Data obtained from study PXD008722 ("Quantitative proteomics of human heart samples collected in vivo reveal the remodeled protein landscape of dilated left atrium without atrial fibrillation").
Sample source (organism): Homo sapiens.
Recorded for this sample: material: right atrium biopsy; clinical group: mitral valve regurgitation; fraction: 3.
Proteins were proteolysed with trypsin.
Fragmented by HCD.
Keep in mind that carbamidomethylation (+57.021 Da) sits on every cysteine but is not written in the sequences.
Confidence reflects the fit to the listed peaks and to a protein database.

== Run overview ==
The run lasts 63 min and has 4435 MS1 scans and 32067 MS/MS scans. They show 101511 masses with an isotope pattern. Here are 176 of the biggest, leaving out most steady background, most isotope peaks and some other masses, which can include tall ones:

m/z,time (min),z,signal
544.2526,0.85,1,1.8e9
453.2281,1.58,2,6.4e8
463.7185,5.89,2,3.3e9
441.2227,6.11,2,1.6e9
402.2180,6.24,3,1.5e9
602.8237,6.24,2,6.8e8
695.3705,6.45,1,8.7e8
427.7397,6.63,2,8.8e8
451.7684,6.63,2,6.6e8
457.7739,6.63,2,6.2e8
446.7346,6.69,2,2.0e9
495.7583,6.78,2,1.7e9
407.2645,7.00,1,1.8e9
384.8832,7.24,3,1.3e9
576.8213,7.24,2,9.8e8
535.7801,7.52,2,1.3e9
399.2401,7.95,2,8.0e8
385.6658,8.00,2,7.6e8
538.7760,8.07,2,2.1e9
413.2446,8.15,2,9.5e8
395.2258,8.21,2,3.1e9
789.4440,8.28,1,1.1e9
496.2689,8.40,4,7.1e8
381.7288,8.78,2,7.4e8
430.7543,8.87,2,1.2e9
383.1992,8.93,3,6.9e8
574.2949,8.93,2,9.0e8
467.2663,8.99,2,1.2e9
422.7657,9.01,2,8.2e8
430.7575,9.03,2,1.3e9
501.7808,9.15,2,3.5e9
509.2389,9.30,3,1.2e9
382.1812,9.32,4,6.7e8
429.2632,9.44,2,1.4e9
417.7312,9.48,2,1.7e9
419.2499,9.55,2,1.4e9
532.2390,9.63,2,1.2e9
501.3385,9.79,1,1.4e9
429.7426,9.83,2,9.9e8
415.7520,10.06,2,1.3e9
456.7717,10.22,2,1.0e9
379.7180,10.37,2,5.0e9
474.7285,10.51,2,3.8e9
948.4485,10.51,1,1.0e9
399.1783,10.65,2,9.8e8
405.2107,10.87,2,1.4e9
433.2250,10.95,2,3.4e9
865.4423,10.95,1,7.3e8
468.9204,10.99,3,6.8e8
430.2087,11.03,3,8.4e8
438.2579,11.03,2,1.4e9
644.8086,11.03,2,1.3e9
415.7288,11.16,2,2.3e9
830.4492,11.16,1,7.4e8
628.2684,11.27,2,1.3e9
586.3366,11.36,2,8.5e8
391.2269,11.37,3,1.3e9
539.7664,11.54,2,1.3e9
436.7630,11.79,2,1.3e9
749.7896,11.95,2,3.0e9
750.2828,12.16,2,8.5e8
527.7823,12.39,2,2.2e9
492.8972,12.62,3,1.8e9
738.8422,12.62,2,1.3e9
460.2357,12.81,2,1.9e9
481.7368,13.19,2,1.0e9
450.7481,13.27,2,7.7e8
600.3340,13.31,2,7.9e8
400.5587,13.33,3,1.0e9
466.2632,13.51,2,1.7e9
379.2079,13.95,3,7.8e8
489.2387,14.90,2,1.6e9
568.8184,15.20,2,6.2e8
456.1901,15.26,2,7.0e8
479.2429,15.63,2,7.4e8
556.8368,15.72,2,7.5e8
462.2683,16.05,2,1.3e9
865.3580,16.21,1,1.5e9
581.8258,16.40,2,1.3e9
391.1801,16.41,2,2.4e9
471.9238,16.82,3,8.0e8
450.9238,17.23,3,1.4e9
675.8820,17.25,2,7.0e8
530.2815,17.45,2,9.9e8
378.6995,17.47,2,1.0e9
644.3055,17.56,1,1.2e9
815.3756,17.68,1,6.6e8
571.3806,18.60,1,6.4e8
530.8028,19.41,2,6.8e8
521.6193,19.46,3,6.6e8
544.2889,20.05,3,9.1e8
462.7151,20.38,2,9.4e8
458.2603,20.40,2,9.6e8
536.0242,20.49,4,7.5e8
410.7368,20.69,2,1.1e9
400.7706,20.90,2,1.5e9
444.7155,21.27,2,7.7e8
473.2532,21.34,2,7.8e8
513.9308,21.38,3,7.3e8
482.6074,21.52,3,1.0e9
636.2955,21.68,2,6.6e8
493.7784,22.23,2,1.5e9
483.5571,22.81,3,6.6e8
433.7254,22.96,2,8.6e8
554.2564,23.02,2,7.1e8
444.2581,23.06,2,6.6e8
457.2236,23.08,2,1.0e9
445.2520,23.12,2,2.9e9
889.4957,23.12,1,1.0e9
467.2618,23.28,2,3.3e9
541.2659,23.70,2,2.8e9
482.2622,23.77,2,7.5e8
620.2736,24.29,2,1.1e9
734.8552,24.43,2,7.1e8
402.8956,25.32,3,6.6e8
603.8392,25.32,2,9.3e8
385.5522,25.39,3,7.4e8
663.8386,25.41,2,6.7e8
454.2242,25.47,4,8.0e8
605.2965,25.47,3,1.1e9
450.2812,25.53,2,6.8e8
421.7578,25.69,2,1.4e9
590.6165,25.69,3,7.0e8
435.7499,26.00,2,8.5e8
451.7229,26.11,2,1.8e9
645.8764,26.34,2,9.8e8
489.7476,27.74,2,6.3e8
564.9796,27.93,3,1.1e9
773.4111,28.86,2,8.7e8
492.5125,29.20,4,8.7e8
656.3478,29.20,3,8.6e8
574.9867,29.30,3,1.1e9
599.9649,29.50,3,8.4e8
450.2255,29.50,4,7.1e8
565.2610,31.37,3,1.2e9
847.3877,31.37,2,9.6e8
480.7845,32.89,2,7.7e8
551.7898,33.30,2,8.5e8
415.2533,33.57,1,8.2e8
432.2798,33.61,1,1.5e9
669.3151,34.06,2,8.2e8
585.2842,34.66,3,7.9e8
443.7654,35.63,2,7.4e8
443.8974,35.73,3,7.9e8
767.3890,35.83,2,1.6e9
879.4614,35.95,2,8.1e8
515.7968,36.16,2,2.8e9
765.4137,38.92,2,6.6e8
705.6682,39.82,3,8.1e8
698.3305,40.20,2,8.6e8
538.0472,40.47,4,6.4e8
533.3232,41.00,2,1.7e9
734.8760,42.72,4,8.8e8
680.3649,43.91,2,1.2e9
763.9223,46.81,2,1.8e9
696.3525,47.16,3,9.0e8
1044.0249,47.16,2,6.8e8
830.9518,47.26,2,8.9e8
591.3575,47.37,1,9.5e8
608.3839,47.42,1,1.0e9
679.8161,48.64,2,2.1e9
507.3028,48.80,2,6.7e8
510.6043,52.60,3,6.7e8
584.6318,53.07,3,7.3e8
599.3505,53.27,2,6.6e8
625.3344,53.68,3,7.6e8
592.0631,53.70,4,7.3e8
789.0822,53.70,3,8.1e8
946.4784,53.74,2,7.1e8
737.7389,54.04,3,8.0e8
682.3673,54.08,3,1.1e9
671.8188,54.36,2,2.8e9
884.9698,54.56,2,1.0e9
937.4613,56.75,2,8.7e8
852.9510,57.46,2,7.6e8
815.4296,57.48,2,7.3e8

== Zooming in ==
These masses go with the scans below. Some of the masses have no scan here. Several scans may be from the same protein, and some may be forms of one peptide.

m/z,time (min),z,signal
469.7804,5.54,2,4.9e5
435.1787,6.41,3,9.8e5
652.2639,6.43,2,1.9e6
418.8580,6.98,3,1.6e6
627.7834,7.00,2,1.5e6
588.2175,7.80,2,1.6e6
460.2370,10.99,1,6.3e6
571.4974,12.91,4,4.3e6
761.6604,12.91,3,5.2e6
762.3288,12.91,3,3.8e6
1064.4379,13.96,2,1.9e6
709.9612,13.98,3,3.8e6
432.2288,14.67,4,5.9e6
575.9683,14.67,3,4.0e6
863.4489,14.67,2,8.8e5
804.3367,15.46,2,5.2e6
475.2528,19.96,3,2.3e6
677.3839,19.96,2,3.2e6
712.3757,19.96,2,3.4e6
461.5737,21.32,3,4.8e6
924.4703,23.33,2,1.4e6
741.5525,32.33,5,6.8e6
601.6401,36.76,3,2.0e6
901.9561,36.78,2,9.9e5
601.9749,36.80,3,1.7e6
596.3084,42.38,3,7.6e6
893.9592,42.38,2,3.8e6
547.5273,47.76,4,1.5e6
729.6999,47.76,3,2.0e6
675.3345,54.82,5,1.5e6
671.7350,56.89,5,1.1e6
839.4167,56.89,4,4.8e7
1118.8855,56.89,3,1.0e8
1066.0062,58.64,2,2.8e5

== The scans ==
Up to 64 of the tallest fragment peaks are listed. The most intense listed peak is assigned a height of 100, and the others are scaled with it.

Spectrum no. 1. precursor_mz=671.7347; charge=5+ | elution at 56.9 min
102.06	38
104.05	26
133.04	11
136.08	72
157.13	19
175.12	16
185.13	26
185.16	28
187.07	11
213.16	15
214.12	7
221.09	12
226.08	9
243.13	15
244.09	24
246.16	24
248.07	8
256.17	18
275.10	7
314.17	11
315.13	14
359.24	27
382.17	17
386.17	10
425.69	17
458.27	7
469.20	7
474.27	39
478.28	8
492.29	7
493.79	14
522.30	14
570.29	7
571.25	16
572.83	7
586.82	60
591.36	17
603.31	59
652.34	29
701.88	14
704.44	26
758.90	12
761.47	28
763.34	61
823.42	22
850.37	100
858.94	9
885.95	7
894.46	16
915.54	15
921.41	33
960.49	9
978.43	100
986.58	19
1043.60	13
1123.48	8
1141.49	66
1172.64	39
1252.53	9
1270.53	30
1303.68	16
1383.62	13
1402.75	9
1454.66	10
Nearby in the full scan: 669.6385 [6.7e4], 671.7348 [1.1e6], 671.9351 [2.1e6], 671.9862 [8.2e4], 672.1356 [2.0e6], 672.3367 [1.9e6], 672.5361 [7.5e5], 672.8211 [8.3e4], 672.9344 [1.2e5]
Fragment annotation:
- imm(E), 102.06
- imm(M), 104.05
- imm(C(cam)), 133.04
- imm(Y), 136.08
- AL-CO internal, 157.13
- y1, 175.12
- AL internal, 185.13
- a2, 185.16
- GE internal, 187.07
- b2, 213.16
- VN internal, 214.12
- YG internal, 221.09
- NE-H2O internal, 226.08
- LE internal, 243.13
- NE internal, 244.09
- y2, 246.16
- SC internal, 248.07
- AAL internal, 256.17
- ALE internal, 314.17
- NEA internal, 315.13
- y3, 359.24
- y6^2, 382.17
- NEAA internal, 386.17
- y7^2, 425.69
- b10^2, 458.27
- y4, 474.27
- b5, 478.28
- b11^2, 493.79
- b12^2, 522.30
- y10^2, 571.25
- b13^2, 586.82
- b6, 591.36
- y5, 603.31
- b14^2, 652.34
- b15^2, 701.88
- b7, 704.44
- b16^2, 758.90
- b8, 761.47
- y6, 763.34
- b17^2, 823.42
- y7, 850.37
- b18^2, 858.94
- b19-NH3^2, 885.95
- b19^2, 894.46
- b10, 915.54
- y8, 921.41
- y9, 978.43
- b11, 986.58
- b12, 1043.60
- y10-H2O, 1123.48
- y10, 1141.49
- b13, 1172.64
- y11-H2O, 1252.53
- y11, 1270.53
- b14, 1303.68
- y12, 1383.62
- b15, 1402.75
- y13, 1454.66
Candidate: VLGAHILGPGAGEMVNEAALALEYGASCEDIAR [99%]
From: Dihydrolipoyl dehydrogenase, mitochondrial (DLD, P09622)

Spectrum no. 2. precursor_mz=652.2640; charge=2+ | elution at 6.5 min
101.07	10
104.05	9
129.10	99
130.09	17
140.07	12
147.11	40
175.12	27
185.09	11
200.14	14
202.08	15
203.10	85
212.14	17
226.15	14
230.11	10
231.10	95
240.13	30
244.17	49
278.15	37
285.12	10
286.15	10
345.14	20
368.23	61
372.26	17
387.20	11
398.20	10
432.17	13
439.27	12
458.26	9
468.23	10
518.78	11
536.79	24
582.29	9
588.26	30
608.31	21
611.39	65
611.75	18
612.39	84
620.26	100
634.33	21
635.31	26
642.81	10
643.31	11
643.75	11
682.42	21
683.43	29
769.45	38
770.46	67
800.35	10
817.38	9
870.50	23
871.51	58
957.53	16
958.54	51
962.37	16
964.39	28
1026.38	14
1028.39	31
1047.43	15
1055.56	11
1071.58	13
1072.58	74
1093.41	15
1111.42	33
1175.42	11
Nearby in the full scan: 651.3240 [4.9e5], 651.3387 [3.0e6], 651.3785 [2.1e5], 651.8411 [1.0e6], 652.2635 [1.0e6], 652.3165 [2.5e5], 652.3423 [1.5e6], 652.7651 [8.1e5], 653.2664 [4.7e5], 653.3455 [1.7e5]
Fragment annotation:
- imm(M), 104.05
- y1-H2O, 129.10
- y1-NH3, 130.09
- y1, 147.11
- b2-CH4SO, 212.14
- y2, 278.15
- precursor-CH4SO^2, 620.26
- precursor-NH3^2, 643.75
- b8-CH4SO, 962.37
- y8-CH4SO, 964.39
- b8, 1026.38
- y8, 1028.39
- b9-CH4SO, 1093.41
- y9-CH4SO, 1111.42
- y9, 1175.42
Candidate: KM[Oxidation]SEM[Oxidation]EEEMK [90%]
From: Protein phosphatase 1 regulatory subunit 12B (PPP1R12B, O60237)
Looks chimeric with: TENSTSAPAAKPK (2+, m/z 651.34): b2 231.10, y2 244.17, b3 345.14, y3 372.26, b4 432.17, y6 611.39, y7 682.42, y8 769.45, y9 870.50, y10 957.53, y11 1071.58

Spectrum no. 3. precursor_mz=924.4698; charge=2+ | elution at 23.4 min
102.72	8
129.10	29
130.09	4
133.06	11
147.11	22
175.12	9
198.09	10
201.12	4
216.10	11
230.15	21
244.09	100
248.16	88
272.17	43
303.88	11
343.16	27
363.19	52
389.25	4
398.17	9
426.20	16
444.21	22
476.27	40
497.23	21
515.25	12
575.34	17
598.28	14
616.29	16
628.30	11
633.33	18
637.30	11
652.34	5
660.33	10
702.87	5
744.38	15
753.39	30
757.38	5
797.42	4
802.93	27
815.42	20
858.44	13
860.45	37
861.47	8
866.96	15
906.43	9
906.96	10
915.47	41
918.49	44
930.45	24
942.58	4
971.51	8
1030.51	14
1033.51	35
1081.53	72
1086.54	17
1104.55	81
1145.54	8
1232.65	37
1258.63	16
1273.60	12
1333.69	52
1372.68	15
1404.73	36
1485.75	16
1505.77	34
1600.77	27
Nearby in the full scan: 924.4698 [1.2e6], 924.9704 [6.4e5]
Fragment annotation:
- y1-H2O, 129.10
- y1-NH3, 130.09
- y1, 147.11
- VT internal, 201.12
- a2, 216.10
- y2-H2O, 230.15
- b2, 244.09
- y2, 248.16
- b3, 343.16
- y3, 363.19
- b4-H2O, 426.20
- b4, 444.21
- y4, 476.27
- b5-H2O, 497.23
- b5, 515.25
- y5, 575.34
- b6-H2O, 598.28
- b6, 616.29
- b13-H2O^2, 628.30
- b13^2, 637.30
- y14^2, 702.87
- b7, 744.38
- y15^2, 753.39
- b8-H2O, 797.42
- y16^2, 802.93
- b8, 815.42
- y17-NH3^2, 858.44
- y8, 861.47
- y17^2, 866.96
- precursor-H2O^2, 915.47
- y9, 918.49
- b9, 930.45
- y10, 1033.51
- y11-H2O, 1086.54
- y11, 1104.55
- b12, 1145.54
- y12, 1232.65
- b13, 1273.60
- y13, 1333.69
- b14, 1372.68
- y14, 1404.73
- b15, 1485.75
- y15, 1505.77
- b16, 1600.77
Candidate: N[Deamidated]QVTATKADGGTQVIDTK [98%]
From: Dihydrolipoyl dehydrogenase, mitochondrial (DLD, P09622)

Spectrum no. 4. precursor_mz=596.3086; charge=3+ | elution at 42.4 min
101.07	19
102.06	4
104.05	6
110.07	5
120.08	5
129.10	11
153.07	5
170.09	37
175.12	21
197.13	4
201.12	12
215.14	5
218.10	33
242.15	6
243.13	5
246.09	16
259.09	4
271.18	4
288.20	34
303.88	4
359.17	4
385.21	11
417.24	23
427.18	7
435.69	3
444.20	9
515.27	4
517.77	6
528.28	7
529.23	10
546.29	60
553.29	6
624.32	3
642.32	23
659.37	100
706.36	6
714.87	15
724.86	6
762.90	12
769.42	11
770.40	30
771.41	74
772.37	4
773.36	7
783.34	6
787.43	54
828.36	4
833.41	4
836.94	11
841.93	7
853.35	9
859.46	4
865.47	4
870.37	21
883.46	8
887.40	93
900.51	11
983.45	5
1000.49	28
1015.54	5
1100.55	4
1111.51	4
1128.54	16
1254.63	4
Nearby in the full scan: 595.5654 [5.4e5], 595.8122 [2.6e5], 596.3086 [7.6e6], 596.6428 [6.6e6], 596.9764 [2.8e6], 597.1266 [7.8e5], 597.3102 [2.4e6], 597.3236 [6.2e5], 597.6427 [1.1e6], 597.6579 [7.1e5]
Fragment annotation:
- imm(Q), 101.07
- imm(E), 102.06
- imm(M), 104.05
- y1, 175.12
- LE-CO internal, 215.14
- a2, 218.10
- LQ internal, 242.15
- LE internal, 243.13
- b2, 246.09
- EE internal, 259.09
- y2-NH3, 271.18
- y2, 288.20
- b3, 359.17
- y6-H2O^2, 385.21
- y3, 417.24
- b7-NH3^2, 435.69
- b7^2, 444.20
- b4, 515.27
- y4-H2O, 528.28
- REQD internal, 529.23
- y4, 546.29
- y5, 659.37
- y11-NH3^2, 706.36
- y11^2, 714.87
- y12-NH3^2, 762.90
- y6-H2O, 769.42
- y6-NH3, 770.40
- y12^2, 771.41
- y6, 787.43
- y13^2, 836.94
- b7-NH3, 870.37
- b7, 887.40
- y7, 900.51
- b8-NH3, 983.45
- b8, 1000.49
- y8, 1015.54
- a9, 1100.55
- b9-NH3, 1111.51
- b9, 1128.54
- y10-H2O, 1254.63
Candidate: NMIREQDLQLEELR [99%]
From: General vesicular transport factor p115 (USO1, O60763)

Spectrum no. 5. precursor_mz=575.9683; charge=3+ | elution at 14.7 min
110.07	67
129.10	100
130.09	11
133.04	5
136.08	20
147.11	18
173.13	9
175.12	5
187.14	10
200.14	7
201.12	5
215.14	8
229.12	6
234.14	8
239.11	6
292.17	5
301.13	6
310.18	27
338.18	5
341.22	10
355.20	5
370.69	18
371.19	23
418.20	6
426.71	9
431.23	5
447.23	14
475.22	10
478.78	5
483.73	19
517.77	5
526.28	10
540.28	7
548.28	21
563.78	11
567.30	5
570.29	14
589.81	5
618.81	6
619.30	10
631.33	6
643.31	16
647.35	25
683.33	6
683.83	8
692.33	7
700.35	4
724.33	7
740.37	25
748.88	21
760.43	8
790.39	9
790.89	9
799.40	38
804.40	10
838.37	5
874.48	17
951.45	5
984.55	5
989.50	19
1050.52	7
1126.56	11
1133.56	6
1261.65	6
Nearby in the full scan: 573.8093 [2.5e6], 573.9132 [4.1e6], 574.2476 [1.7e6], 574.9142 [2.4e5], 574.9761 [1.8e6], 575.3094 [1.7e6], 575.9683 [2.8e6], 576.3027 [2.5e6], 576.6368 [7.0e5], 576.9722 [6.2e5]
Fragment annotation:
- imm(H), 110.07
- y1-H2O, 129.10
- y1-NH3, 130.09
- imm(Y), 136.08
- y1, 147.11
- VT-CO internal, 173.13
- TL-CO internal, 187.14
- VT internal, 201.12
- TL internal, 215.14
- TH internal, 239.11
- y2-H2O, 292.17
- HY internal, 301.13
- y2, 310.18
- VTH internal, 338.18
- LEQ internal, 371.19
- b7-NH3^2, 418.20
- b7^2, 426.71
- y3, 447.23
- b8-NH3^2, 475.22
- b8^2, 483.73
- b9^2, 540.28
- y4, 548.28
- y9^2, 563.78
- precursor-NH3^3, 570.29
- b10^2, 589.81
- y10-H2O^2, 618.81
- y10-NH3^2, 619.30
- b11-H2O^2, 631.33
- y5, 647.35
- y11-H2O^2, 683.33
- y11-NH3^2, 683.83
- y11^2, 692.33
- b12-NH3^2, 700.35
- y12-NH3^2, 740.37
- y12^2, 748.88
- y6, 760.43
- b13^2, 790.39
- y13-NH3^2, 790.89
- y13^2, 799.40
- y7, 874.48
- y8, 989.50
- y9, 1126.56
- b11-H2O, 1261.65
Candidate: KTLEQHDNIVTHYK [99%]
From: General vesicular transport factor p115 (USO1, O60763)

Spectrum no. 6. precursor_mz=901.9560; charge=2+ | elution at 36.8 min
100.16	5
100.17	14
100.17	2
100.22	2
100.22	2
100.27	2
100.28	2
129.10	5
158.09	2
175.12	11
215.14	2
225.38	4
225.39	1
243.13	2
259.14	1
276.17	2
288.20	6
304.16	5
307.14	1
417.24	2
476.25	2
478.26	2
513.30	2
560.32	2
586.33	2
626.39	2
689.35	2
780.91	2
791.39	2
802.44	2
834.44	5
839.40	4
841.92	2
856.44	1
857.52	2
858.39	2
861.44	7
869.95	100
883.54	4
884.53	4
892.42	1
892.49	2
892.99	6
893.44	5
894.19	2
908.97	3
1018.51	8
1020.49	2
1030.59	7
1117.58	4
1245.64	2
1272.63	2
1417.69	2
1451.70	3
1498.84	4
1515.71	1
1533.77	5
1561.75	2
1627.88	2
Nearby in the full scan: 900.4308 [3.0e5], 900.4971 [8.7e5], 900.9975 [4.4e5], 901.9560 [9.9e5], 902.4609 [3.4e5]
Compared with scan 4, the neutral mass is about 15.99 Da heavier. Shared peaks include that scan's y1, y2 and y3.
Fragment annotation:
- y1-NH3, 158.09
- y1, 175.12
- y2, 288.20
- y3, 417.24
- b7-CH4SO, 839.40
- precursor-CH4SO^2, 869.95
- precursor-NH3^2, 893.44
- y10, 1272.63
- b12, 1515.71
Candidate: NM[Oxidation]IREQDLQLEELR [90%]
From: General vesicular transport factor p115 (USO1, O60763)

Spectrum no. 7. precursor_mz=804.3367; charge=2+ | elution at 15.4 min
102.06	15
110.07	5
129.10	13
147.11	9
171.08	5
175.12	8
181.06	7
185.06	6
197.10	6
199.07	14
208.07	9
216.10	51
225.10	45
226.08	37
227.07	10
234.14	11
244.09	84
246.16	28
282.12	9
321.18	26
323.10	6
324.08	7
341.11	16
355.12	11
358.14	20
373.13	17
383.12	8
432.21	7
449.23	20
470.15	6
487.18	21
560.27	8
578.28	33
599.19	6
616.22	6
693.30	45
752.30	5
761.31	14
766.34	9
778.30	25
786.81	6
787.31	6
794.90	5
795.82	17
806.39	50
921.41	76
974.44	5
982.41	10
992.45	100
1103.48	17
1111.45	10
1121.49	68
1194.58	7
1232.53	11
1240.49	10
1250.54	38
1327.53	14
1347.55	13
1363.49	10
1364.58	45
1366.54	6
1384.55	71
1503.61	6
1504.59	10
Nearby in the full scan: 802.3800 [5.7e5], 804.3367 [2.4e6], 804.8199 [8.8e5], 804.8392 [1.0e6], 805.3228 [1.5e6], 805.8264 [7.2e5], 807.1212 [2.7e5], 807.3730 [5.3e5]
Fragment annotation:
- imm(E), 102.06
- y1-H2O, 129.10
- y1, 147.11
- a2, 216.10
- b2-H2O, 226.08
- b2-NH3, 227.07
- y2, 234.14
- b2, 244.09
- y3, 321.18
- b3-NH3, 341.11
- ENE-H2O internal, 355.12
- b3, 358.14
- ENE internal, 373.13
- y4-NH3, 432.21
- y4, 449.23
- b4-NH3, 470.15
- b4, 487.18
- y5-H2O, 560.27
- y5, 578.28
- b5-NH3, 599.19
- b5, 616.22
- y6, 693.30
- precursor-NH3^2, 795.82
- y7, 806.39
- y8, 921.41
- y9-H2O, 974.44
- y9, 992.45
- y10-H2O, 1103.48
- y10, 1121.49
- y11-H2O, 1232.53
- y11, 1250.54
- y12-NH3, 1347.55
- y12, 1364.58
Candidate: NENEEADLDEQSSK [99%]
From: Protein phosphatase 1 regulatory subunit 12B (PPP1R12B, O60237)

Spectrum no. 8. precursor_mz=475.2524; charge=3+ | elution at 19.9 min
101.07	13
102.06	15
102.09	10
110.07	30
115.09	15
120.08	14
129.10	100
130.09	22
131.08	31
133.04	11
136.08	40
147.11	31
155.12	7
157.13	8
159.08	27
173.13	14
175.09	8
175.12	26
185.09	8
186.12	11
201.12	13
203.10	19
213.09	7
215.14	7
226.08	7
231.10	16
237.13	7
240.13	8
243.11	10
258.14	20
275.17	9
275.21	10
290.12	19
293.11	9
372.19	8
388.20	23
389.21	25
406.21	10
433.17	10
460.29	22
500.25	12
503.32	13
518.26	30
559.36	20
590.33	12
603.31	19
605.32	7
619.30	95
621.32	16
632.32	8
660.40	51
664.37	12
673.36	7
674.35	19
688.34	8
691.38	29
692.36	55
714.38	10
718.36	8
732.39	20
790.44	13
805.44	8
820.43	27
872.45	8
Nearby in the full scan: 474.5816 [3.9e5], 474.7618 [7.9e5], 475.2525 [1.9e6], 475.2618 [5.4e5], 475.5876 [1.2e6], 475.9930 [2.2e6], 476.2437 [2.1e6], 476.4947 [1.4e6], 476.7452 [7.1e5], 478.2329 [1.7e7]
Fragment annotation:
- imm(Q), 101.07
- imm(E), 102.06
- y1-H2O, 129.10
- y1-NH3, 130.09
- imm(Y), 136.08
- y1, 147.11
- y2-NH3, 258.14
- y2, 275.17
- y3-NH3, 372.19
- y3, 389.21
- y4-H2O, 500.25
- y4, 518.26
- b5-H2O, 603.31
- y5, 619.30
- b5, 621.32
- a6, 664.37
- b6-H2O, 674.35
- b6, 692.36
- y6-H2O, 714.38
- y6, 732.39
- b7, 805.44
- y8-H2O, 872.45
Candidate: KLYESALTENQK [99%]
From: Protein phosphatase 1 regulatory subunit 12B (PPP1R12B, O60237)

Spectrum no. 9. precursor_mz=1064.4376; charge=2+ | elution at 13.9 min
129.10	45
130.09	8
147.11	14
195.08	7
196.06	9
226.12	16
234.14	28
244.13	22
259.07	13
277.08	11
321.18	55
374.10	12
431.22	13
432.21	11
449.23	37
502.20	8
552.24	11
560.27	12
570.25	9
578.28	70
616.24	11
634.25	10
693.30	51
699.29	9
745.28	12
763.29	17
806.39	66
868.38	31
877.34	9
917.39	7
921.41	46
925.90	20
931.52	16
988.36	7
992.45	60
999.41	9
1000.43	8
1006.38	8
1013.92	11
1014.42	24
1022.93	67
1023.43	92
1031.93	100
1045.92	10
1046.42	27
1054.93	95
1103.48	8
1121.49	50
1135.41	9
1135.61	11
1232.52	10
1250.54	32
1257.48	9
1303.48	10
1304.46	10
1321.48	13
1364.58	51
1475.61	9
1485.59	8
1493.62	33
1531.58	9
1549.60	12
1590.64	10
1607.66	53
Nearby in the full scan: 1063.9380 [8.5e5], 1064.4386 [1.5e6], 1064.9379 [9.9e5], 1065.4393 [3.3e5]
Fragment annotation:
- y1-H2O, 129.10
- y1-NH3, 130.09
- y1, 147.11
- y2, 234.14
- DK internal, 244.13
- b2-H2O, 259.07
- b2, 277.08
- y3, 321.18
- b3-H2O, 374.10
- y4-H2O, 431.22
- y4-NH3, 432.21
- y4, 449.23
- b4-H2O, 502.20
- y10-H2O^2, 552.24
- y5-H2O, 560.27
- b5-CH4SO, 570.25
- y5, 578.28
- b5-H2O, 616.24
- b5, 634.25
- y6, 693.30
- b6-CH4SO, 699.29
- b6-H2O, 745.28
- b6, 763.29
- y7, 806.39
- y15^2, 868.38
- b7, 877.34
- y16-NH3^2, 917.39
- y8, 921.41
- y16^2, 925.90
- b8-H2O, 988.36
- y9, 992.45
- y17^2, 999.41
- b8, 1006.38
- precursor-CH4SO^2, 1031.93
- precursor-H2O^2, 1054.93
- y10-H2O, 1103.48
- y10, 1121.49
- b9, 1135.41
- y11-H2O, 1232.52
- y11, 1250.54
- b11-CH4SO, 1257.48
- b11-H2O, 1303.48
- b11-NH3, 1304.46
- b11, 1321.48
- y12, 1364.58
- y13-H2O, 1475.61
- b13-CH4SO, 1485.59
- y13, 1493.62
- b13-H2O, 1531.58
- b13, 1549.60
- y14-NH3, 1590.64
- y14, 1607.66
Candidate: EM[Oxidation]DKNENEEADLDEQSSK as its M+1 isotope [99%]
From: Protein phosphatase 1 regulatory subunit 12B (PPP1R12B, O60237)

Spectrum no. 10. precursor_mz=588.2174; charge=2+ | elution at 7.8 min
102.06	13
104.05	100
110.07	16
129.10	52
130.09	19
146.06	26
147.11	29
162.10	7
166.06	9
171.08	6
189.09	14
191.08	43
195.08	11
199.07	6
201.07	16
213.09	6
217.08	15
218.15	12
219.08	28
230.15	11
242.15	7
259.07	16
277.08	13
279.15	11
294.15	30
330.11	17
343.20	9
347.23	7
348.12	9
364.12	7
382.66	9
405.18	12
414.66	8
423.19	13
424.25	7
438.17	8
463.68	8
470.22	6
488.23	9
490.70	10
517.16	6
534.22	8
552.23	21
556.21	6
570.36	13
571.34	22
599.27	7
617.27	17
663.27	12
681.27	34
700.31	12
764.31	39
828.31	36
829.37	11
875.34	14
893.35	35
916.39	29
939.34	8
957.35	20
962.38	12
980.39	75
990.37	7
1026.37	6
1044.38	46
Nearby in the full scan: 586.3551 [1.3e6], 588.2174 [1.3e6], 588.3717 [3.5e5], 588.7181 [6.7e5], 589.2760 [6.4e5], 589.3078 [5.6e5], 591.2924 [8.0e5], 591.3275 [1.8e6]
Fragment annotation:
- imm(E), 102.06
- imm(M), 104.05
- y1-H2O, 129.10
- y1-NH3, 130.09
- y1, 147.11
- SE-CO internal, 189.09
- a2, 191.08
- SE-H2O internal, 199.07
- b2-H2O, 201.07
- SE internal, 217.08
- b2, 219.08
- y2-CH4SO, 230.15
- EM[Oxidation]-H2O internal, 259.07
- EM[Oxidation] internal, 277.08
- y2, 294.15
- b3-H2O, 330.11
- b3, 348.12
- SEM[Oxidation] internal, 364.12
- y6-CH4SO^2, 382.66
- y3-H2O, 405.18
- y6^2, 414.66
- y3, 423.19
- y4-CH4SO, 488.23
- y4-H2O, 534.22
- y4, 552.23
- precursor-CH4SO^2, 556.21
- y5-CH4SO, 617.27
- y5-H2O, 663.27
- y5, 681.27
- y6-CH4SO, 764.31
- y6, 828.31
- y7-CH4SO, 893.35
- y7-H2O, 939.34
- y7, 957.35
- y8-CH4SO, 980.39
- y8-H2O, 1026.37
- y8, 1044.38
Candidate: MSEM[Oxidation]EEEM[Oxidation]K [99%]
From: Protein phosphatase 1 regulatory subunit 12B (PPP1R12B, O60237)

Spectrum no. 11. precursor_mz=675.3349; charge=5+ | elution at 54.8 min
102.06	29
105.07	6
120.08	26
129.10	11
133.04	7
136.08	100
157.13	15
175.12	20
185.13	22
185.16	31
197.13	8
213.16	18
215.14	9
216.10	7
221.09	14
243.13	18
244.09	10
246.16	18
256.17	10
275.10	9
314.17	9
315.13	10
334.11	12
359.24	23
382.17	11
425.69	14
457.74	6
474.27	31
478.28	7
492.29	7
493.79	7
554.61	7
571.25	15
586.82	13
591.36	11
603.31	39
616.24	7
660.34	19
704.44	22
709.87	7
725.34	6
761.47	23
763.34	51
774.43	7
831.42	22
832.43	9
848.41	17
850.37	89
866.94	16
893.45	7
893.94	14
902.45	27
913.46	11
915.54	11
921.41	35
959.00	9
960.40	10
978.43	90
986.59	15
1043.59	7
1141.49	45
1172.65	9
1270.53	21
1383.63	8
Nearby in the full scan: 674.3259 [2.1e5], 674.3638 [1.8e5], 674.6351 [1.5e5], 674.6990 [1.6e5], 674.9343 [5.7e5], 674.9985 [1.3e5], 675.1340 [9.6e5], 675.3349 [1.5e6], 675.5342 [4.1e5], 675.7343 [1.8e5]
Fragment annotation:
- imm(E), 102.06
- imm(C(cam)), 133.04
- imm(Y), 136.08
- AL-CO internal, 157.13
- y1, 175.12
- AL internal, 185.13
- a2, 185.16
- b2, 213.16
- LE-CO internal, 215.14
- GAS internal, 216.10
- YG internal, 221.09
- LE internal, 243.13
- NE internal, 244.09
- y2, 246.16
- AAL internal, 256.17
- ALE internal, 314.17
- NEA internal, 315.13
- GEM[Oxidation] internal, 334.11
- y3, 359.24
- y6^2, 382.17
- y7^2, 425.69
- y4, 474.27
- b5, 478.28
- b11^2, 493.79
- y10^2, 571.25
- b13^2, 586.82
- b6, 591.36
- y5, 603.31
- b14^2, 660.34
- b7, 704.44
- b15^2, 709.87
- b8, 761.47
- y6, 763.34
- b17^2, 831.42
- y7, 850.37
- b18^2, 866.94
- b19-H2O^2, 893.45
- b19-NH3^2, 893.94
- b19^2, 902.45
- b10, 915.54
- y8, 921.41
- b20^2, 959.00
- y9, 978.43
- b11, 986.59
- b12, 1043.59
- y10, 1141.49
- b13, 1172.65
- y11, 1270.53
- y12, 1383.63
Candidate: VLGAHILGPGAGEM[Oxidation]VNEAALALEYGASCEDIAR as its M+2 isotope [99%]
From: Dihydrolipoyl dehydrogenase, mitochondrial (DLD, P09622)

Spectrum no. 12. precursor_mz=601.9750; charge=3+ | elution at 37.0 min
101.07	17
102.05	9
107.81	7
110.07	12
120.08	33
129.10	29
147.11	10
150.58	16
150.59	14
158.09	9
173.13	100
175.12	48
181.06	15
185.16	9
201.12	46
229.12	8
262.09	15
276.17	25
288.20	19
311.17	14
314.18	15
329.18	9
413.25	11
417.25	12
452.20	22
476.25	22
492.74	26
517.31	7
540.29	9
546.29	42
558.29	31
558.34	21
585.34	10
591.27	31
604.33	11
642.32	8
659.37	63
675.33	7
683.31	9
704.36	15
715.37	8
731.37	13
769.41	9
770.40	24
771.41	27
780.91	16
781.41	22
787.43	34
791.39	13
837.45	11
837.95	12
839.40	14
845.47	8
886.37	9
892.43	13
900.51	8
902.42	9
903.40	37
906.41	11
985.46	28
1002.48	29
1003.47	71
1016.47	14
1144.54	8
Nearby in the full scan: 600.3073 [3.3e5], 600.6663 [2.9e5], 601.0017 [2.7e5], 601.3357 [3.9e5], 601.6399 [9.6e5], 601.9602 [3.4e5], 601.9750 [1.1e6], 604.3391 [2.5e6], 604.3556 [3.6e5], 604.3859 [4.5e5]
Fragment annotation:
- imm(Q), 101.07
- imm(E), 102.05
- y1-NH3, 158.09
- y1, 175.12
- b2, 262.09
- y2, 288.20
- b3-CH4SO, 311.17
- y3, 417.25
- b7^2, 452.20
- y4, 546.29
- y5, 659.37
- y6-H2O, 769.41
- y6-NH3, 770.40
- y12^2, 771.41
- y6, 787.43
- b7-CH4SO, 839.40
- b7-NH3, 886.37
- y7, 900.51
- b7, 903.40
- b8, 1016.47
- b9, 1144.54
Candidate: NM[Oxidation]IREQDLQLEELR as its M+1 isotope [99%]
From: General vesicular transport factor p115 (USO1, O60763)

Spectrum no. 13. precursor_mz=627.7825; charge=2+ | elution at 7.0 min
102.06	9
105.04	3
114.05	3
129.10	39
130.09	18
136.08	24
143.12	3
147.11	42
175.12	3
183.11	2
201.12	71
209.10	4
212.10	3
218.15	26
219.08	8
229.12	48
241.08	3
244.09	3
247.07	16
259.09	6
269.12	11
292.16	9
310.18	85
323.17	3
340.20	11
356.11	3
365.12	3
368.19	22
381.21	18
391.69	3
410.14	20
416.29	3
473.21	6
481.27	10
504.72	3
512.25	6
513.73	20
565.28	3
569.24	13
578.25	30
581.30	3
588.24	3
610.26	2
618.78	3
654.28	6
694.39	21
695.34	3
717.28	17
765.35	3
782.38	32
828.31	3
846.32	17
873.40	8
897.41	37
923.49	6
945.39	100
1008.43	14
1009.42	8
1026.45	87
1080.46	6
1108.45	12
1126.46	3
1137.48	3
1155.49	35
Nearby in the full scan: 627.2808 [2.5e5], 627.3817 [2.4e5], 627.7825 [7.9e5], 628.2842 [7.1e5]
Fragment annotation:
- imm(E), 102.06
- y1-H2O, 129.10
- y1-NH3, 130.09
- imm(Y), 136.08
- y1, 147.11
- a2, 201.12
- b2, 229.12
- EE-H2O internal, 241.08
- EE internal, 259.09
- y2-H2O, 292.16
- y2, 310.18
- y6^2, 391.69
- DSNR internal, 473.21
- y8-H2O^2, 504.72
- y8^2, 513.73
- y9-H2O^2, 569.24
- y9^2, 578.25
- y4, 581.30
- precursor-H2O^2, 618.78
- y5, 695.34
- y6-NH3, 765.35
- y6, 782.38
- y7, 897.41
- b8, 945.39
- y8-H2O, 1008.43
- y8-NH3, 1009.42
- y8, 1026.45
- a9, 1080.46
- b9, 1108.45
- y9-H2O, 1137.48
- y9, 1155.49
Candidate: VEEDSNRDYK [99%]
From: Protein phosphatase 1 regulatory subunit 12B (PPP1R12B, O60237)

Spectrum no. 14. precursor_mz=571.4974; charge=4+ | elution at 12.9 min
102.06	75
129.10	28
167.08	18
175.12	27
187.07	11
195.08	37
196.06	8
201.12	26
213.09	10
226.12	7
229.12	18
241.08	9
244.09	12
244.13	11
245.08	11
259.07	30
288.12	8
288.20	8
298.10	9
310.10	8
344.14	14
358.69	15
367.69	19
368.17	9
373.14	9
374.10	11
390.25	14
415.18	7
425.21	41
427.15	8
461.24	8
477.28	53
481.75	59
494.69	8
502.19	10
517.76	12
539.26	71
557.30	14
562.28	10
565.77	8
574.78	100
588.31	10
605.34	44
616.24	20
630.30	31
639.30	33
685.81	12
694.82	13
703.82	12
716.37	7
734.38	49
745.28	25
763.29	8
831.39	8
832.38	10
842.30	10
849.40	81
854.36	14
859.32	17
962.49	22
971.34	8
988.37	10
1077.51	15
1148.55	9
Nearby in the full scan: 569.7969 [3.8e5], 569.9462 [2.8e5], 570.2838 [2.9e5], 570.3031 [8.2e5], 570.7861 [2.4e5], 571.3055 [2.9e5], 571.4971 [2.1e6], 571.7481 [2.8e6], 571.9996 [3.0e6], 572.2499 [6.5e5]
Fragment annotation:
- a1, 102.06
- y1, 175.12
- AD internal, 187.07
- DL-CO internal, 201.12
- b2-CH4SO, 213.09
- DL internal, 229.12
- NE internal, 244.09
- DK internal, 244.13
- DE internal, 245.08
- b2-H2O, 259.07
- DLD internal, 344.14
- y6-H2O^2, 358.69
- y6^2, 367.69
- b3-H2O, 374.10
- y3, 390.25
- ADLD internal, 415.18
- y7^2, 425.21
- y4, 477.28
- y8^2, 481.75
- b8-H2O^2, 494.69
- b4-H2O, 502.19
- y9^2, 539.26
- y10-H2O^2, 565.77
- y10^2, 574.78
- y5-NH3, 588.31
- y5, 605.34
- b5-H2O, 616.24
- y11-H2O^2, 630.30
- y11^2, 639.30
- y12-H2O^2, 694.82
- y12^2, 703.82
- y6-H2O, 716.37
- y6, 734.38
- b6-H2O, 745.28
- b6, 763.29
- y7-H2O, 831.39
- y7-NH3, 832.38
- y7, 849.40
- b7-H2O, 859.32
- y8, 962.49
- b8-H2O, 988.37
- y9, 1077.51
- y10, 1148.55
Candidate: EM[Oxidation]DKNENEEADLDEQSSKR [99%]
From: Protein phosphatase 1 regulatory subunit 12B (PPP1R12B, O60237)

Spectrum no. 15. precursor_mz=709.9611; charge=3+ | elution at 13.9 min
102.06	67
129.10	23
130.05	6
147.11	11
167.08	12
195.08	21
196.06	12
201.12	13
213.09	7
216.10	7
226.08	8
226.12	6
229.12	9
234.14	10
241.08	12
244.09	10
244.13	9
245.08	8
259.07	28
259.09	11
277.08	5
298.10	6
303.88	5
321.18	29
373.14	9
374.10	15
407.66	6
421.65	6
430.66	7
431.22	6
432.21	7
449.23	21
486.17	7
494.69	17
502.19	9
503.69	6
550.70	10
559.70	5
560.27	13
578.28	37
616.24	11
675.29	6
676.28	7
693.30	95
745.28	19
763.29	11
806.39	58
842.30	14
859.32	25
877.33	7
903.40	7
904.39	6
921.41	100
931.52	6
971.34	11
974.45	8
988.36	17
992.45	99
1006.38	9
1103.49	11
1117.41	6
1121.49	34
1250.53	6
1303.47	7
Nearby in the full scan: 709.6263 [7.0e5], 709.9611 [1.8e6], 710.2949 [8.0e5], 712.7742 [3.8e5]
Fragment annotation:
- a1, 102.06
- y1-H2O, 129.10
- y1, 147.11
- DL-CO internal, 201.12
- b2-CH4SO, 213.09
- QS internal, 216.10
- NE-H2O internal, 226.08
- DL internal, 229.12
- y2, 234.14
- EE-H2O internal, 241.08
- NE internal, 244.09
- DK internal, 244.13
- DE internal, 245.08
- b2-H2O, 259.07
- EE internal, 259.09
- b2, 277.08
- y3, 321.18
- ENE internal, 373.14
- b3-H2O, 374.10
- b7-NH3^2, 430.66
- y4-H2O, 431.22
- y4-NH3, 432.21
- y4, 449.23
- b8-H2O^2, 494.69
- b4-H2O, 502.19
- b8^2, 503.69
- b9-NH3^2, 559.70
- y5-H2O, 560.27
- y5, 578.28
- b5-H2O, 616.24
- y6-H2O, 675.29
- y6-NH3, 676.28
- y6, 693.30
- b6-H2O, 745.28
- b6, 763.29
- y7, 806.39
- b7-H2O, 859.32
- b7, 877.33
- y8-H2O, 903.40
- y8-NH3, 904.39
- y8, 921.41
- y9-H2O, 974.45
- b8-H2O, 988.36
- y9, 992.45
- b8, 1006.38
- y10-H2O, 1103.49
- b9-H2O, 1117.41
- y10, 1121.49
- y11, 1250.53
- b11-H2O, 1303.47
Candidate: EM[Oxidation]DKNENEEADLDEQSSK as its M+1 isotope [99%]
From: Protein phosphatase 1 regulatory subunit 12B (PPP1R12B, O60237)

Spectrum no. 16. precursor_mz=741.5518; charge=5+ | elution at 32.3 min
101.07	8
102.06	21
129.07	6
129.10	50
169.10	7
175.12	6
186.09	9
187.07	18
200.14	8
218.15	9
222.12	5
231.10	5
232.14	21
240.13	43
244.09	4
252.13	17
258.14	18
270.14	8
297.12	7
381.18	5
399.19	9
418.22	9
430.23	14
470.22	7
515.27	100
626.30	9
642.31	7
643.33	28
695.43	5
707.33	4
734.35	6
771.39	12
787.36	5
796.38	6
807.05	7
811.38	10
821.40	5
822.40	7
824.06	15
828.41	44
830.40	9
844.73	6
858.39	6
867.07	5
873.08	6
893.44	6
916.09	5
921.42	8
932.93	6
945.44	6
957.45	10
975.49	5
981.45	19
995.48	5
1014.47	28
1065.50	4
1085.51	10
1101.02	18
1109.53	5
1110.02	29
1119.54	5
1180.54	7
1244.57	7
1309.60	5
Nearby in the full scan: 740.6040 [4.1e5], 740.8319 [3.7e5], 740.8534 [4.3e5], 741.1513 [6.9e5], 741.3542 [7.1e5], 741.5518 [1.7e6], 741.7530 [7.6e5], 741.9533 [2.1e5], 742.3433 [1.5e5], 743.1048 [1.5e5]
Fragment annotation:
- imm(Q), 101.07
- a1, 102.06
- AG internal, 129.07
- b3-H2O^2, 169.10
- y1, 175.12
- GQ internal, 186.09
- EG internal, 187.07
- TE internal, 231.10
- y2, 232.14
- b2-H2O, 240.13
- GEG internal, 244.09
- PAT-H2O internal, 252.13
- PAT internal, 270.14
- PATE internal, 399.19
- y3, 418.22
- y8-H2O^2, 470.22
- y4, 515.27
- y5-NH3, 626.30
- y5, 643.33
- b20^3, 707.33
- y6, 771.39
- b23^3, 796.38
- y7-NH3, 811.38
- y7, 828.41
- b8, 858.39
- b25^3, 873.08
- b17^2, 932.93
- y8, 957.45
- b18^2, 981.45
- y9, 1014.47
- y10, 1085.51
- b21-H2O^2, 1101.02
- b21^2, 1110.02
Candidate: EKPTDTEGLEGSPEKHEPSAVPATEAGEGQQPWGR as its M+2 isotope [98%]
From: Protein phosphatase 1 regulatory subunit 12B (PPP1R12B, O60237)

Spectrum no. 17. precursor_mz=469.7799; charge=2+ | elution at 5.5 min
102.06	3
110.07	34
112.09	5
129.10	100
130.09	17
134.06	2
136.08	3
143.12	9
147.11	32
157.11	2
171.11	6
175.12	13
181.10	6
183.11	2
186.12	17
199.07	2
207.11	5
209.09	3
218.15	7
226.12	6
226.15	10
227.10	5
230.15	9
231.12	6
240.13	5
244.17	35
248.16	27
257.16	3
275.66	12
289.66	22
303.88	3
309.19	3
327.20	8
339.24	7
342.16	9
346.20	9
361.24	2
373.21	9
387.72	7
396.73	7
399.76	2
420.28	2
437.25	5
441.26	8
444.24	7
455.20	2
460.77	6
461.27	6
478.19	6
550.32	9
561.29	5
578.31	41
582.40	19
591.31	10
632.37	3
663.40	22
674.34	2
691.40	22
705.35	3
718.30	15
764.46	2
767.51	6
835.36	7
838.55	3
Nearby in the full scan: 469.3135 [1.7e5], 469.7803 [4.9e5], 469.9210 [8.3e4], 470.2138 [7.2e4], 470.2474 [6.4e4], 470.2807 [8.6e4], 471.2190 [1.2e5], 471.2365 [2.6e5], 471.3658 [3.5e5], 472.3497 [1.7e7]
Fragment annotation:
- imm(H), 110.07
- imm(R-NH3), 112.09
- y1-H2O, 129.10
- y1-NH3, 130.09
- y1, 147.11
- y2-H2O, 230.15
- y2, 248.16
- b5^2, 289.66
- b6^2, 346.20
- y3, 361.24
- b7-H2O^2, 387.72
- b7^2, 396.73
- b4, 441.26
- precursor-H2O^2, 460.77
- precursor-NH3^2, 461.27
- a5, 550.32
- b5-NH3, 561.29
- b5, 578.31
- a6, 663.40
- b6, 691.40
Candidate: RIGNHITK [90%]
From: Insulin-degrading enzyme (IDE, P14735)

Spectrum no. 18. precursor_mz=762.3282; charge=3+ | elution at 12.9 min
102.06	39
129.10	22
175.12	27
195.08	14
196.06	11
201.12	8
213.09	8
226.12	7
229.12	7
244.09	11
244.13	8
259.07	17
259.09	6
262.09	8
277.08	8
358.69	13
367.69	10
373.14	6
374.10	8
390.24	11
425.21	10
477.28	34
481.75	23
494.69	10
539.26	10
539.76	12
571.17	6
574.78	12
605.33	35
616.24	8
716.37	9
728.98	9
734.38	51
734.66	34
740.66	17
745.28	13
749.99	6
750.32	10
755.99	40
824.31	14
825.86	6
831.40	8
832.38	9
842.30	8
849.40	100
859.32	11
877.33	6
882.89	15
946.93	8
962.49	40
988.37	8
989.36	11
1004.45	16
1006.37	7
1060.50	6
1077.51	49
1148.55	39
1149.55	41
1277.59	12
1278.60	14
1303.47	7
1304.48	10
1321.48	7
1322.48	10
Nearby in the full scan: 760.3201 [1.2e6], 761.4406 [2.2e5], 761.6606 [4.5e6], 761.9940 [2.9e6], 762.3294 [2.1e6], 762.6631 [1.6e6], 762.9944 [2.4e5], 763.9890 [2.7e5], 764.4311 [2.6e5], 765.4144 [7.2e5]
Fragment annotation:
- a1, 102.06
- y1, 175.12
- DL-CO internal, 201.12
- b2-CH4SO, 213.09
- DL internal, 229.12
- NE internal, 244.09
- DK internal, 244.13
- b2-H2O, 259.07
- EE internal, 259.09
- b2, 277.08
- y6-H2O^2, 358.69
- y6^2, 367.69
- ENE internal, 373.14
- b3-H2O, 374.10
- y3, 390.24
- y7^2, 425.21
- y4, 477.28
- y8^2, 481.75
- b8-H2O^2, 494.69
- y9^2, 539.26
- y9^2 M+1, 539.76
- y10^2, 574.78
- y5, 605.33
- b5-H2O, 616.24
- y6-H2O, 716.37
- y6, 734.38
- b6-H2O, 745.28
- precursor-NH3^3, 755.99
- y7-H2O, 831.40
- y7-NH3, 832.38
- y7, 849.40
- b7-H2O, 859.32
- b7, 877.33
- y8, 962.49
- b8-H2O, 988.37
- b8-H2O M+1, 989.36
- b8, 1006.37
- y9, 1077.51
- y10, 1148.55
- y10 M+1, 1149.55
- y11, 1277.59
- y11 M+1, 1278.60
- b11-H2O, 1303.47
- b11-H2O M+1, 1304.48
- b11, 1321.48
- b11 M+1, 1322.48
Candidate: EM[Oxidation]DKNENEEADLDEQSSKR as its M+2 isotope [99%]
From: Protein phosphatase 1 regulatory subunit 12B (PPP1R12B, O60237)

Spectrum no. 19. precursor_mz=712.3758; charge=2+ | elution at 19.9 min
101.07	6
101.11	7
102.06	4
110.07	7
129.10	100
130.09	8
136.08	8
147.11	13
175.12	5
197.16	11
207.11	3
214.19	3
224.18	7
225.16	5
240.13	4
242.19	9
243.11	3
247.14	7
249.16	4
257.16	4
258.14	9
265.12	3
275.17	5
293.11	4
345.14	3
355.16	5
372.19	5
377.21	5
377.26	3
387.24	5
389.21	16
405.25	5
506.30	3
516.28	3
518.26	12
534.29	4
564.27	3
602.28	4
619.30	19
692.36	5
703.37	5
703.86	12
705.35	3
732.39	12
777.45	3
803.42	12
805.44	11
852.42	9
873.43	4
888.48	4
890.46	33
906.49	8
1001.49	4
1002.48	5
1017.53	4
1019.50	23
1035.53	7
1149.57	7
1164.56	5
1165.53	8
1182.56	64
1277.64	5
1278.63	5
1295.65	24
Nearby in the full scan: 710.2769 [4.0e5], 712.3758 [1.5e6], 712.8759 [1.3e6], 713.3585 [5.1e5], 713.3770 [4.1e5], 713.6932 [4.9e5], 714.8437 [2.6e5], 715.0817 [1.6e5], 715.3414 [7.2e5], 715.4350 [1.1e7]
Same neutral mass as scan 8, in a different charge state and at about the same time. The peaks in common include scan 8's b6, b7, y1, y2, y3, y4, y5 and y6.
Fragment annotation:
- imm(Q), 101.07
- a1, 101.11
- imm(E), 102.06
- y1-H2O, 129.10
- y1-NH3, 130.09
- imm(Y), 136.08
- y1, 147.11
- a2, 214.19
- b2-H2O, 224.18
- b2-NH3, 225.16
- b2, 242.19
- NQ internal, 243.11
- y2-H2O, 257.16
- y2-NH3, 258.14
- YE-CO internal, 265.12
- y2, 275.17
- YE internal, 293.11
- TEN internal, 345.14
- y3-NH3, 372.19
- a3, 377.26
- b3-H2O, 387.24
- y3, 389.21
- b3, 405.25
- a4, 506.30
- b4-H2O, 516.28
- y4, 518.26
- b4, 534.29
- y5-NH3, 602.28
- y5, 619.30
- b6, 692.36
- precursor-H2O^2, 703.37
- precursor-NH3^2, 703.86
- y6, 732.39
- a7, 777.45
- y7, 803.42
- b7, 805.44
- y8-NH3, 873.43
- b8-H2O, 888.48
- y8, 890.46
- b8, 906.49
- y9-H2O, 1001.49
- y9-NH3, 1002.48
- b9-H2O, 1017.53
- y9, 1019.50
- b9, 1035.53
- b10, 1149.57
- y10-H2O, 1164.56
- y10-NH3, 1165.53
- y10, 1182.56
- b11, 1277.64
- y11-NH3, 1278.63
- y11, 1295.65
Candidate: KLYESALTENQK [99%]
From: Protein phosphatase 1 regulatory subunit 12B (PPP1R12B, O60237)

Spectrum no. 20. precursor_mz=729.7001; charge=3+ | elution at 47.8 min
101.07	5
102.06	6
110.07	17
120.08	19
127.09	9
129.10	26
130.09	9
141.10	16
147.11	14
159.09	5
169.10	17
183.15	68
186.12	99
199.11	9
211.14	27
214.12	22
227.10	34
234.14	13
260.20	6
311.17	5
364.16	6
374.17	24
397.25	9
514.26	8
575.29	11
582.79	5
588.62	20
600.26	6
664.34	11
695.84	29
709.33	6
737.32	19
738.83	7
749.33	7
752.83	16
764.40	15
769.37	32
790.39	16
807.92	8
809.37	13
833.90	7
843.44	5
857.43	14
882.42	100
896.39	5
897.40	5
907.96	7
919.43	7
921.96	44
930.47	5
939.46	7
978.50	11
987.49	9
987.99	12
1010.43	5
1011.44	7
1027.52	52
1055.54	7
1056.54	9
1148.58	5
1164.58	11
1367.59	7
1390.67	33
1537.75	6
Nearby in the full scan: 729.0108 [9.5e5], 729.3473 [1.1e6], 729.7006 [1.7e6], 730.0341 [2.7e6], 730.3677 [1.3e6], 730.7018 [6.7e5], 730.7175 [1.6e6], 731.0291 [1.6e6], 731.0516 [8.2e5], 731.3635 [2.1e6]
Fragment annotation:
- imm(Q), 101.07
- imm(E), 102.06
- imm(H), 110.07
- imm(F), 120.08
- y1-H2O, 129.10
- y1-NH3, 130.09
- y1, 147.11
- PL-CO internal, 183.15
- a2, 186.12
- PE-CO internal, 199.11
- PL internal, 211.14
- b2, 214.12
- PE internal, 227.10
- y2, 260.20
- b3, 311.17
- PEH internal, 364.16
- PEF internal, 374.17
- y3, 397.25
- y8^2, 514.26
- y9^2, 582.79
- PEFPE internal, 600.26
- y11^2, 695.84
- PEFPEH internal, 737.32
- y12^2, 769.37
- y13^2, 833.90
- y14^2, 882.42
- y7, 930.47
- y16^2, 987.49
- y16^2 M+1, 987.99
- y8, 1027.52
- y9, 1164.58
- y11, 1390.67
- y12, 1537.75
Candidate: NVPLPEFPEHPFQEEHLK [99%]
From: Insulin-degrading enzyme (IDE, P14735)

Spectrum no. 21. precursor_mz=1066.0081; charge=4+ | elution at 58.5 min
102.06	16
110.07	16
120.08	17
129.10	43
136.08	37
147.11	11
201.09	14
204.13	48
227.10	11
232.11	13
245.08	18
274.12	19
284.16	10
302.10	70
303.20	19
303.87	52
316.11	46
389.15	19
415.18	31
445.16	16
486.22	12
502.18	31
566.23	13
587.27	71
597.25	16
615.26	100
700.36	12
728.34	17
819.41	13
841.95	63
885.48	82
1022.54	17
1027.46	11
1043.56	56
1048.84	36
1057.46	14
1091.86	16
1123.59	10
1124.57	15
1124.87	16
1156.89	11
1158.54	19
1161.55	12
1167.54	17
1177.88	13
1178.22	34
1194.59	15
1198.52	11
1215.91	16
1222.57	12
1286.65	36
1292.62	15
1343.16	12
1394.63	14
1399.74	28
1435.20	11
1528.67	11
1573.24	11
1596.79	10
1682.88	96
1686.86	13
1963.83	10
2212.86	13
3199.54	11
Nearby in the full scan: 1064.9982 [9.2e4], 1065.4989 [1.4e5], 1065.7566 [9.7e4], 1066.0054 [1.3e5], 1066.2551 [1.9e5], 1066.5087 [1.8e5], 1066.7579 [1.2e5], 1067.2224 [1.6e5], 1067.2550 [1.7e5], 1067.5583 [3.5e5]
Fragment annotation:
- imm(E), 102.06
- imm(H), 110.07
- y1-H2O, 129.10
- imm(Y), 136.08
- y1, 147.11
- b2, 201.09
- y2, 204.13
- PE internal, 227.10
- ED internal, 245.08
- IC internal, 274.12
- VPS internal, 284.16
- DEG internal, 302.10
- y3, 303.20
- b3, 316.11
- CVE internal, 389.15
- DEGI internal, 415.18
- b4, 445.16
- b5, 502.18
- a6, 587.27
- b6-H2O, 597.25
- b6, 615.26
- b7, 728.34
- y15^2, 841.95
- y8, 885.48
- y9, 1022.54
- y10, 1123.59
- y32^3, 1177.88
- y32^3 M+1, 1178.22
- y11, 1286.65
- y22^2, 1292.62
- y12, 1399.74
- y15, 1682.88
Candidate: AEDEGIICVEGM[Oxidation]AGGAVHIDYNCVPSVIYTHPEVAWVGK as its M+2 isotope [85%]
From: Dihydrolipoyl dehydrogenase, mitochondrial (DLD, P09622)

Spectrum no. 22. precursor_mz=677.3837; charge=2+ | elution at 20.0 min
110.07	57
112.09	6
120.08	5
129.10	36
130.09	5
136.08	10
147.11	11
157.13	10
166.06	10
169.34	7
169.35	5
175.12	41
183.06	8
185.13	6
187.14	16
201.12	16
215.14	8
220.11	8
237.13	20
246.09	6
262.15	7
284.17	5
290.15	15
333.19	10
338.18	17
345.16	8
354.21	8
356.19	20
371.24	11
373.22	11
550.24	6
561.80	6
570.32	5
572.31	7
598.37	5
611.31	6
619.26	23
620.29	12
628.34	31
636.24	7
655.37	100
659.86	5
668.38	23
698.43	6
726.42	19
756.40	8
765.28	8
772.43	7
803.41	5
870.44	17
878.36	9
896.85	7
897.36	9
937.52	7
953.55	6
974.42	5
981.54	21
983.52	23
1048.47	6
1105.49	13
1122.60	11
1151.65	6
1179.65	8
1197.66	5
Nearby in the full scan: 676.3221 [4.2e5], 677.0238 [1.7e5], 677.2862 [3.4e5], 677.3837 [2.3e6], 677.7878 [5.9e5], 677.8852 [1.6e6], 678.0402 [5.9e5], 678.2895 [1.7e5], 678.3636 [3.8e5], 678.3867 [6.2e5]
Fragment annotation:
- imm(R-NH3), 112.09
- y1, 175.12
- a2, 187.14
- b2, 215.14
- b3-NH3, 354.21
- y3-NH3, 356.19
- b3, 371.24
- y3, 373.22
- y10-NH3^2, 561.80
- y10^2, 570.32
- b5, 598.37
- y6-NH3, 611.31
- y6, 628.34
- precursor-H2O^2, 668.38
- a6, 698.43
- b6, 726.42
- y7, 756.40
- y8, 870.44
- a9, 953.55
- b9, 981.54
- y9, 983.52
- y10-NH3, 1122.60
- a11, 1151.65
- b11, 1179.65
Candidate: TLRLNQPGTPTR [99%]
From: Dual specificity mitogen-activated protein kinase kinase 2 (MAP2K2, P36507)

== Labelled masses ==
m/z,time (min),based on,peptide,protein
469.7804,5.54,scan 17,RIGNHITK,IDE
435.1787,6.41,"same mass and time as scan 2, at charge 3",KM[Oxidation]SEM[Oxidation]EEEMK,PPP1R12B
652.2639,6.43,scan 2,KM[Oxidation]SEM[Oxidation]EEEMK,PPP1R12B
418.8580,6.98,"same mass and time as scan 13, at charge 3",VEEDSNRDYK,PPP1R12B
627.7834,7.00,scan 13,VEEDSNRDYK,PPP1R12B
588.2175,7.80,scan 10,MSEM[Oxidation]EEEM[Oxidation]K,PPP1R12B
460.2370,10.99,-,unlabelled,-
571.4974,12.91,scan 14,EM[Oxidation]DKNENEEADLDEQSSKR,PPP1R12B
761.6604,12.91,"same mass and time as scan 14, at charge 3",EM[Oxidation]DKNENEEADLDEQSSKR,PPP1R12B
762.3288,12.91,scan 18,EM[Oxidation]DKNENEEADLDEQSSKR as its M+2 isotope,PPP1R12B
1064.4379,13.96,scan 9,EM[Oxidation]DKNENEEADLDEQSSK as its M+1 isotope,PPP1R12B
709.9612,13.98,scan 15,EM[Oxidation]DKNENEEADLDEQSSK as its M+1 isotope,PPP1R12B
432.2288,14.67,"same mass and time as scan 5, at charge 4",KTLEQHDNIVTHYK,USO1
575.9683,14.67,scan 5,KTLEQHDNIVTHYK,USO1
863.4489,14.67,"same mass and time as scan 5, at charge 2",KTLEQHDNIVTHYK,USO1
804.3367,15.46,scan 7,NENEEADLDEQSSK,PPP1R12B
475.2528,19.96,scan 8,KLYESALTENQK,PPP1R12B
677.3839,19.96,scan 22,TLRLNQPGTPTR,MAP2K2
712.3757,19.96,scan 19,KLYESALTENQK,PPP1R12B
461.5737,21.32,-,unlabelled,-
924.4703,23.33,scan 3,N[Deamidated]QVTATKADGGTQVIDTK,DLD
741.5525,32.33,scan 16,EKPTDTEGLEGSPEKHEPSAVPATEAGEGQQPWGR as its M+2 isotope,PPP1R12B
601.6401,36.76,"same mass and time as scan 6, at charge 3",NM[Oxidation]IREQDLQLEELR,USO1
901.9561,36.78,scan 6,NM[Oxidation]IREQDLQLEELR,USO1
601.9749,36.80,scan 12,NM[Oxidation]IREQDLQLEELR as its M+1 isotope,USO1
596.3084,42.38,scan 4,NMIREQDLQLEELR,USO1
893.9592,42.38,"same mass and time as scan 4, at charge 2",NMIREQDLQLEELR,USO1
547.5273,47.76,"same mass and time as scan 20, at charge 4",NVPLPEFPEHPFQEEHLK,IDE
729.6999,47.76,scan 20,NVPLPEFPEHPFQEEHLK,IDE
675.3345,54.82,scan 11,VLGAHILGPGAGEM[Oxidation]VNEAALALEYGASCEDIAR as its M+2 isotope,DLD
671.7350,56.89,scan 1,VLGAHILGPGAGEMVNEAALALEYGASCEDIAR,DLD
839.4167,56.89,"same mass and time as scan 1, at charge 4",VLGAHILGPGAGEMVNEAALALEYGASCEDIAR,DLD
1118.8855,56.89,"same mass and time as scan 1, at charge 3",VLGAHILGPGAGEMVNEAALALEYGASCEDIAR,DLD
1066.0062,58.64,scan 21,AEDEGIICVEGM[Oxidation]AGGAVHIDYNCVPSVIYTHPEVAWVGK as its M+2 isotope,DLD

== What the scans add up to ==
- Scans 1, 3, 11 and 21: 3 peptides of Dihydrolipoyl dehydrogenase, mitochondrial (DLD, P09622). These scans cover residues 160-177, 366-404 and 450-482 of its 509 residues.
- Scans 2, 7, 8, 9, 10, 13, 14, 15, 16, 18 and 19: 8 peptides of Protein phosphatase 1 regulatory subunit 12B (PPP1R12B, O60237). These scans cover residues 676-710, 774-792, 874-895 and 945-954 of its 982 residues.
- Scans 4, 5, 6 and 12: 2 peptides of General vesicular transport factor p115 (USO1, O60763). These scans cover residues 643-670 of its 962 residues.
- Scans 17 and 20: 2 peptides of Insulin-degrading enzyme (IDE, P14735). These scans cover residues 49-56 and 282-299 of its 1019 residues.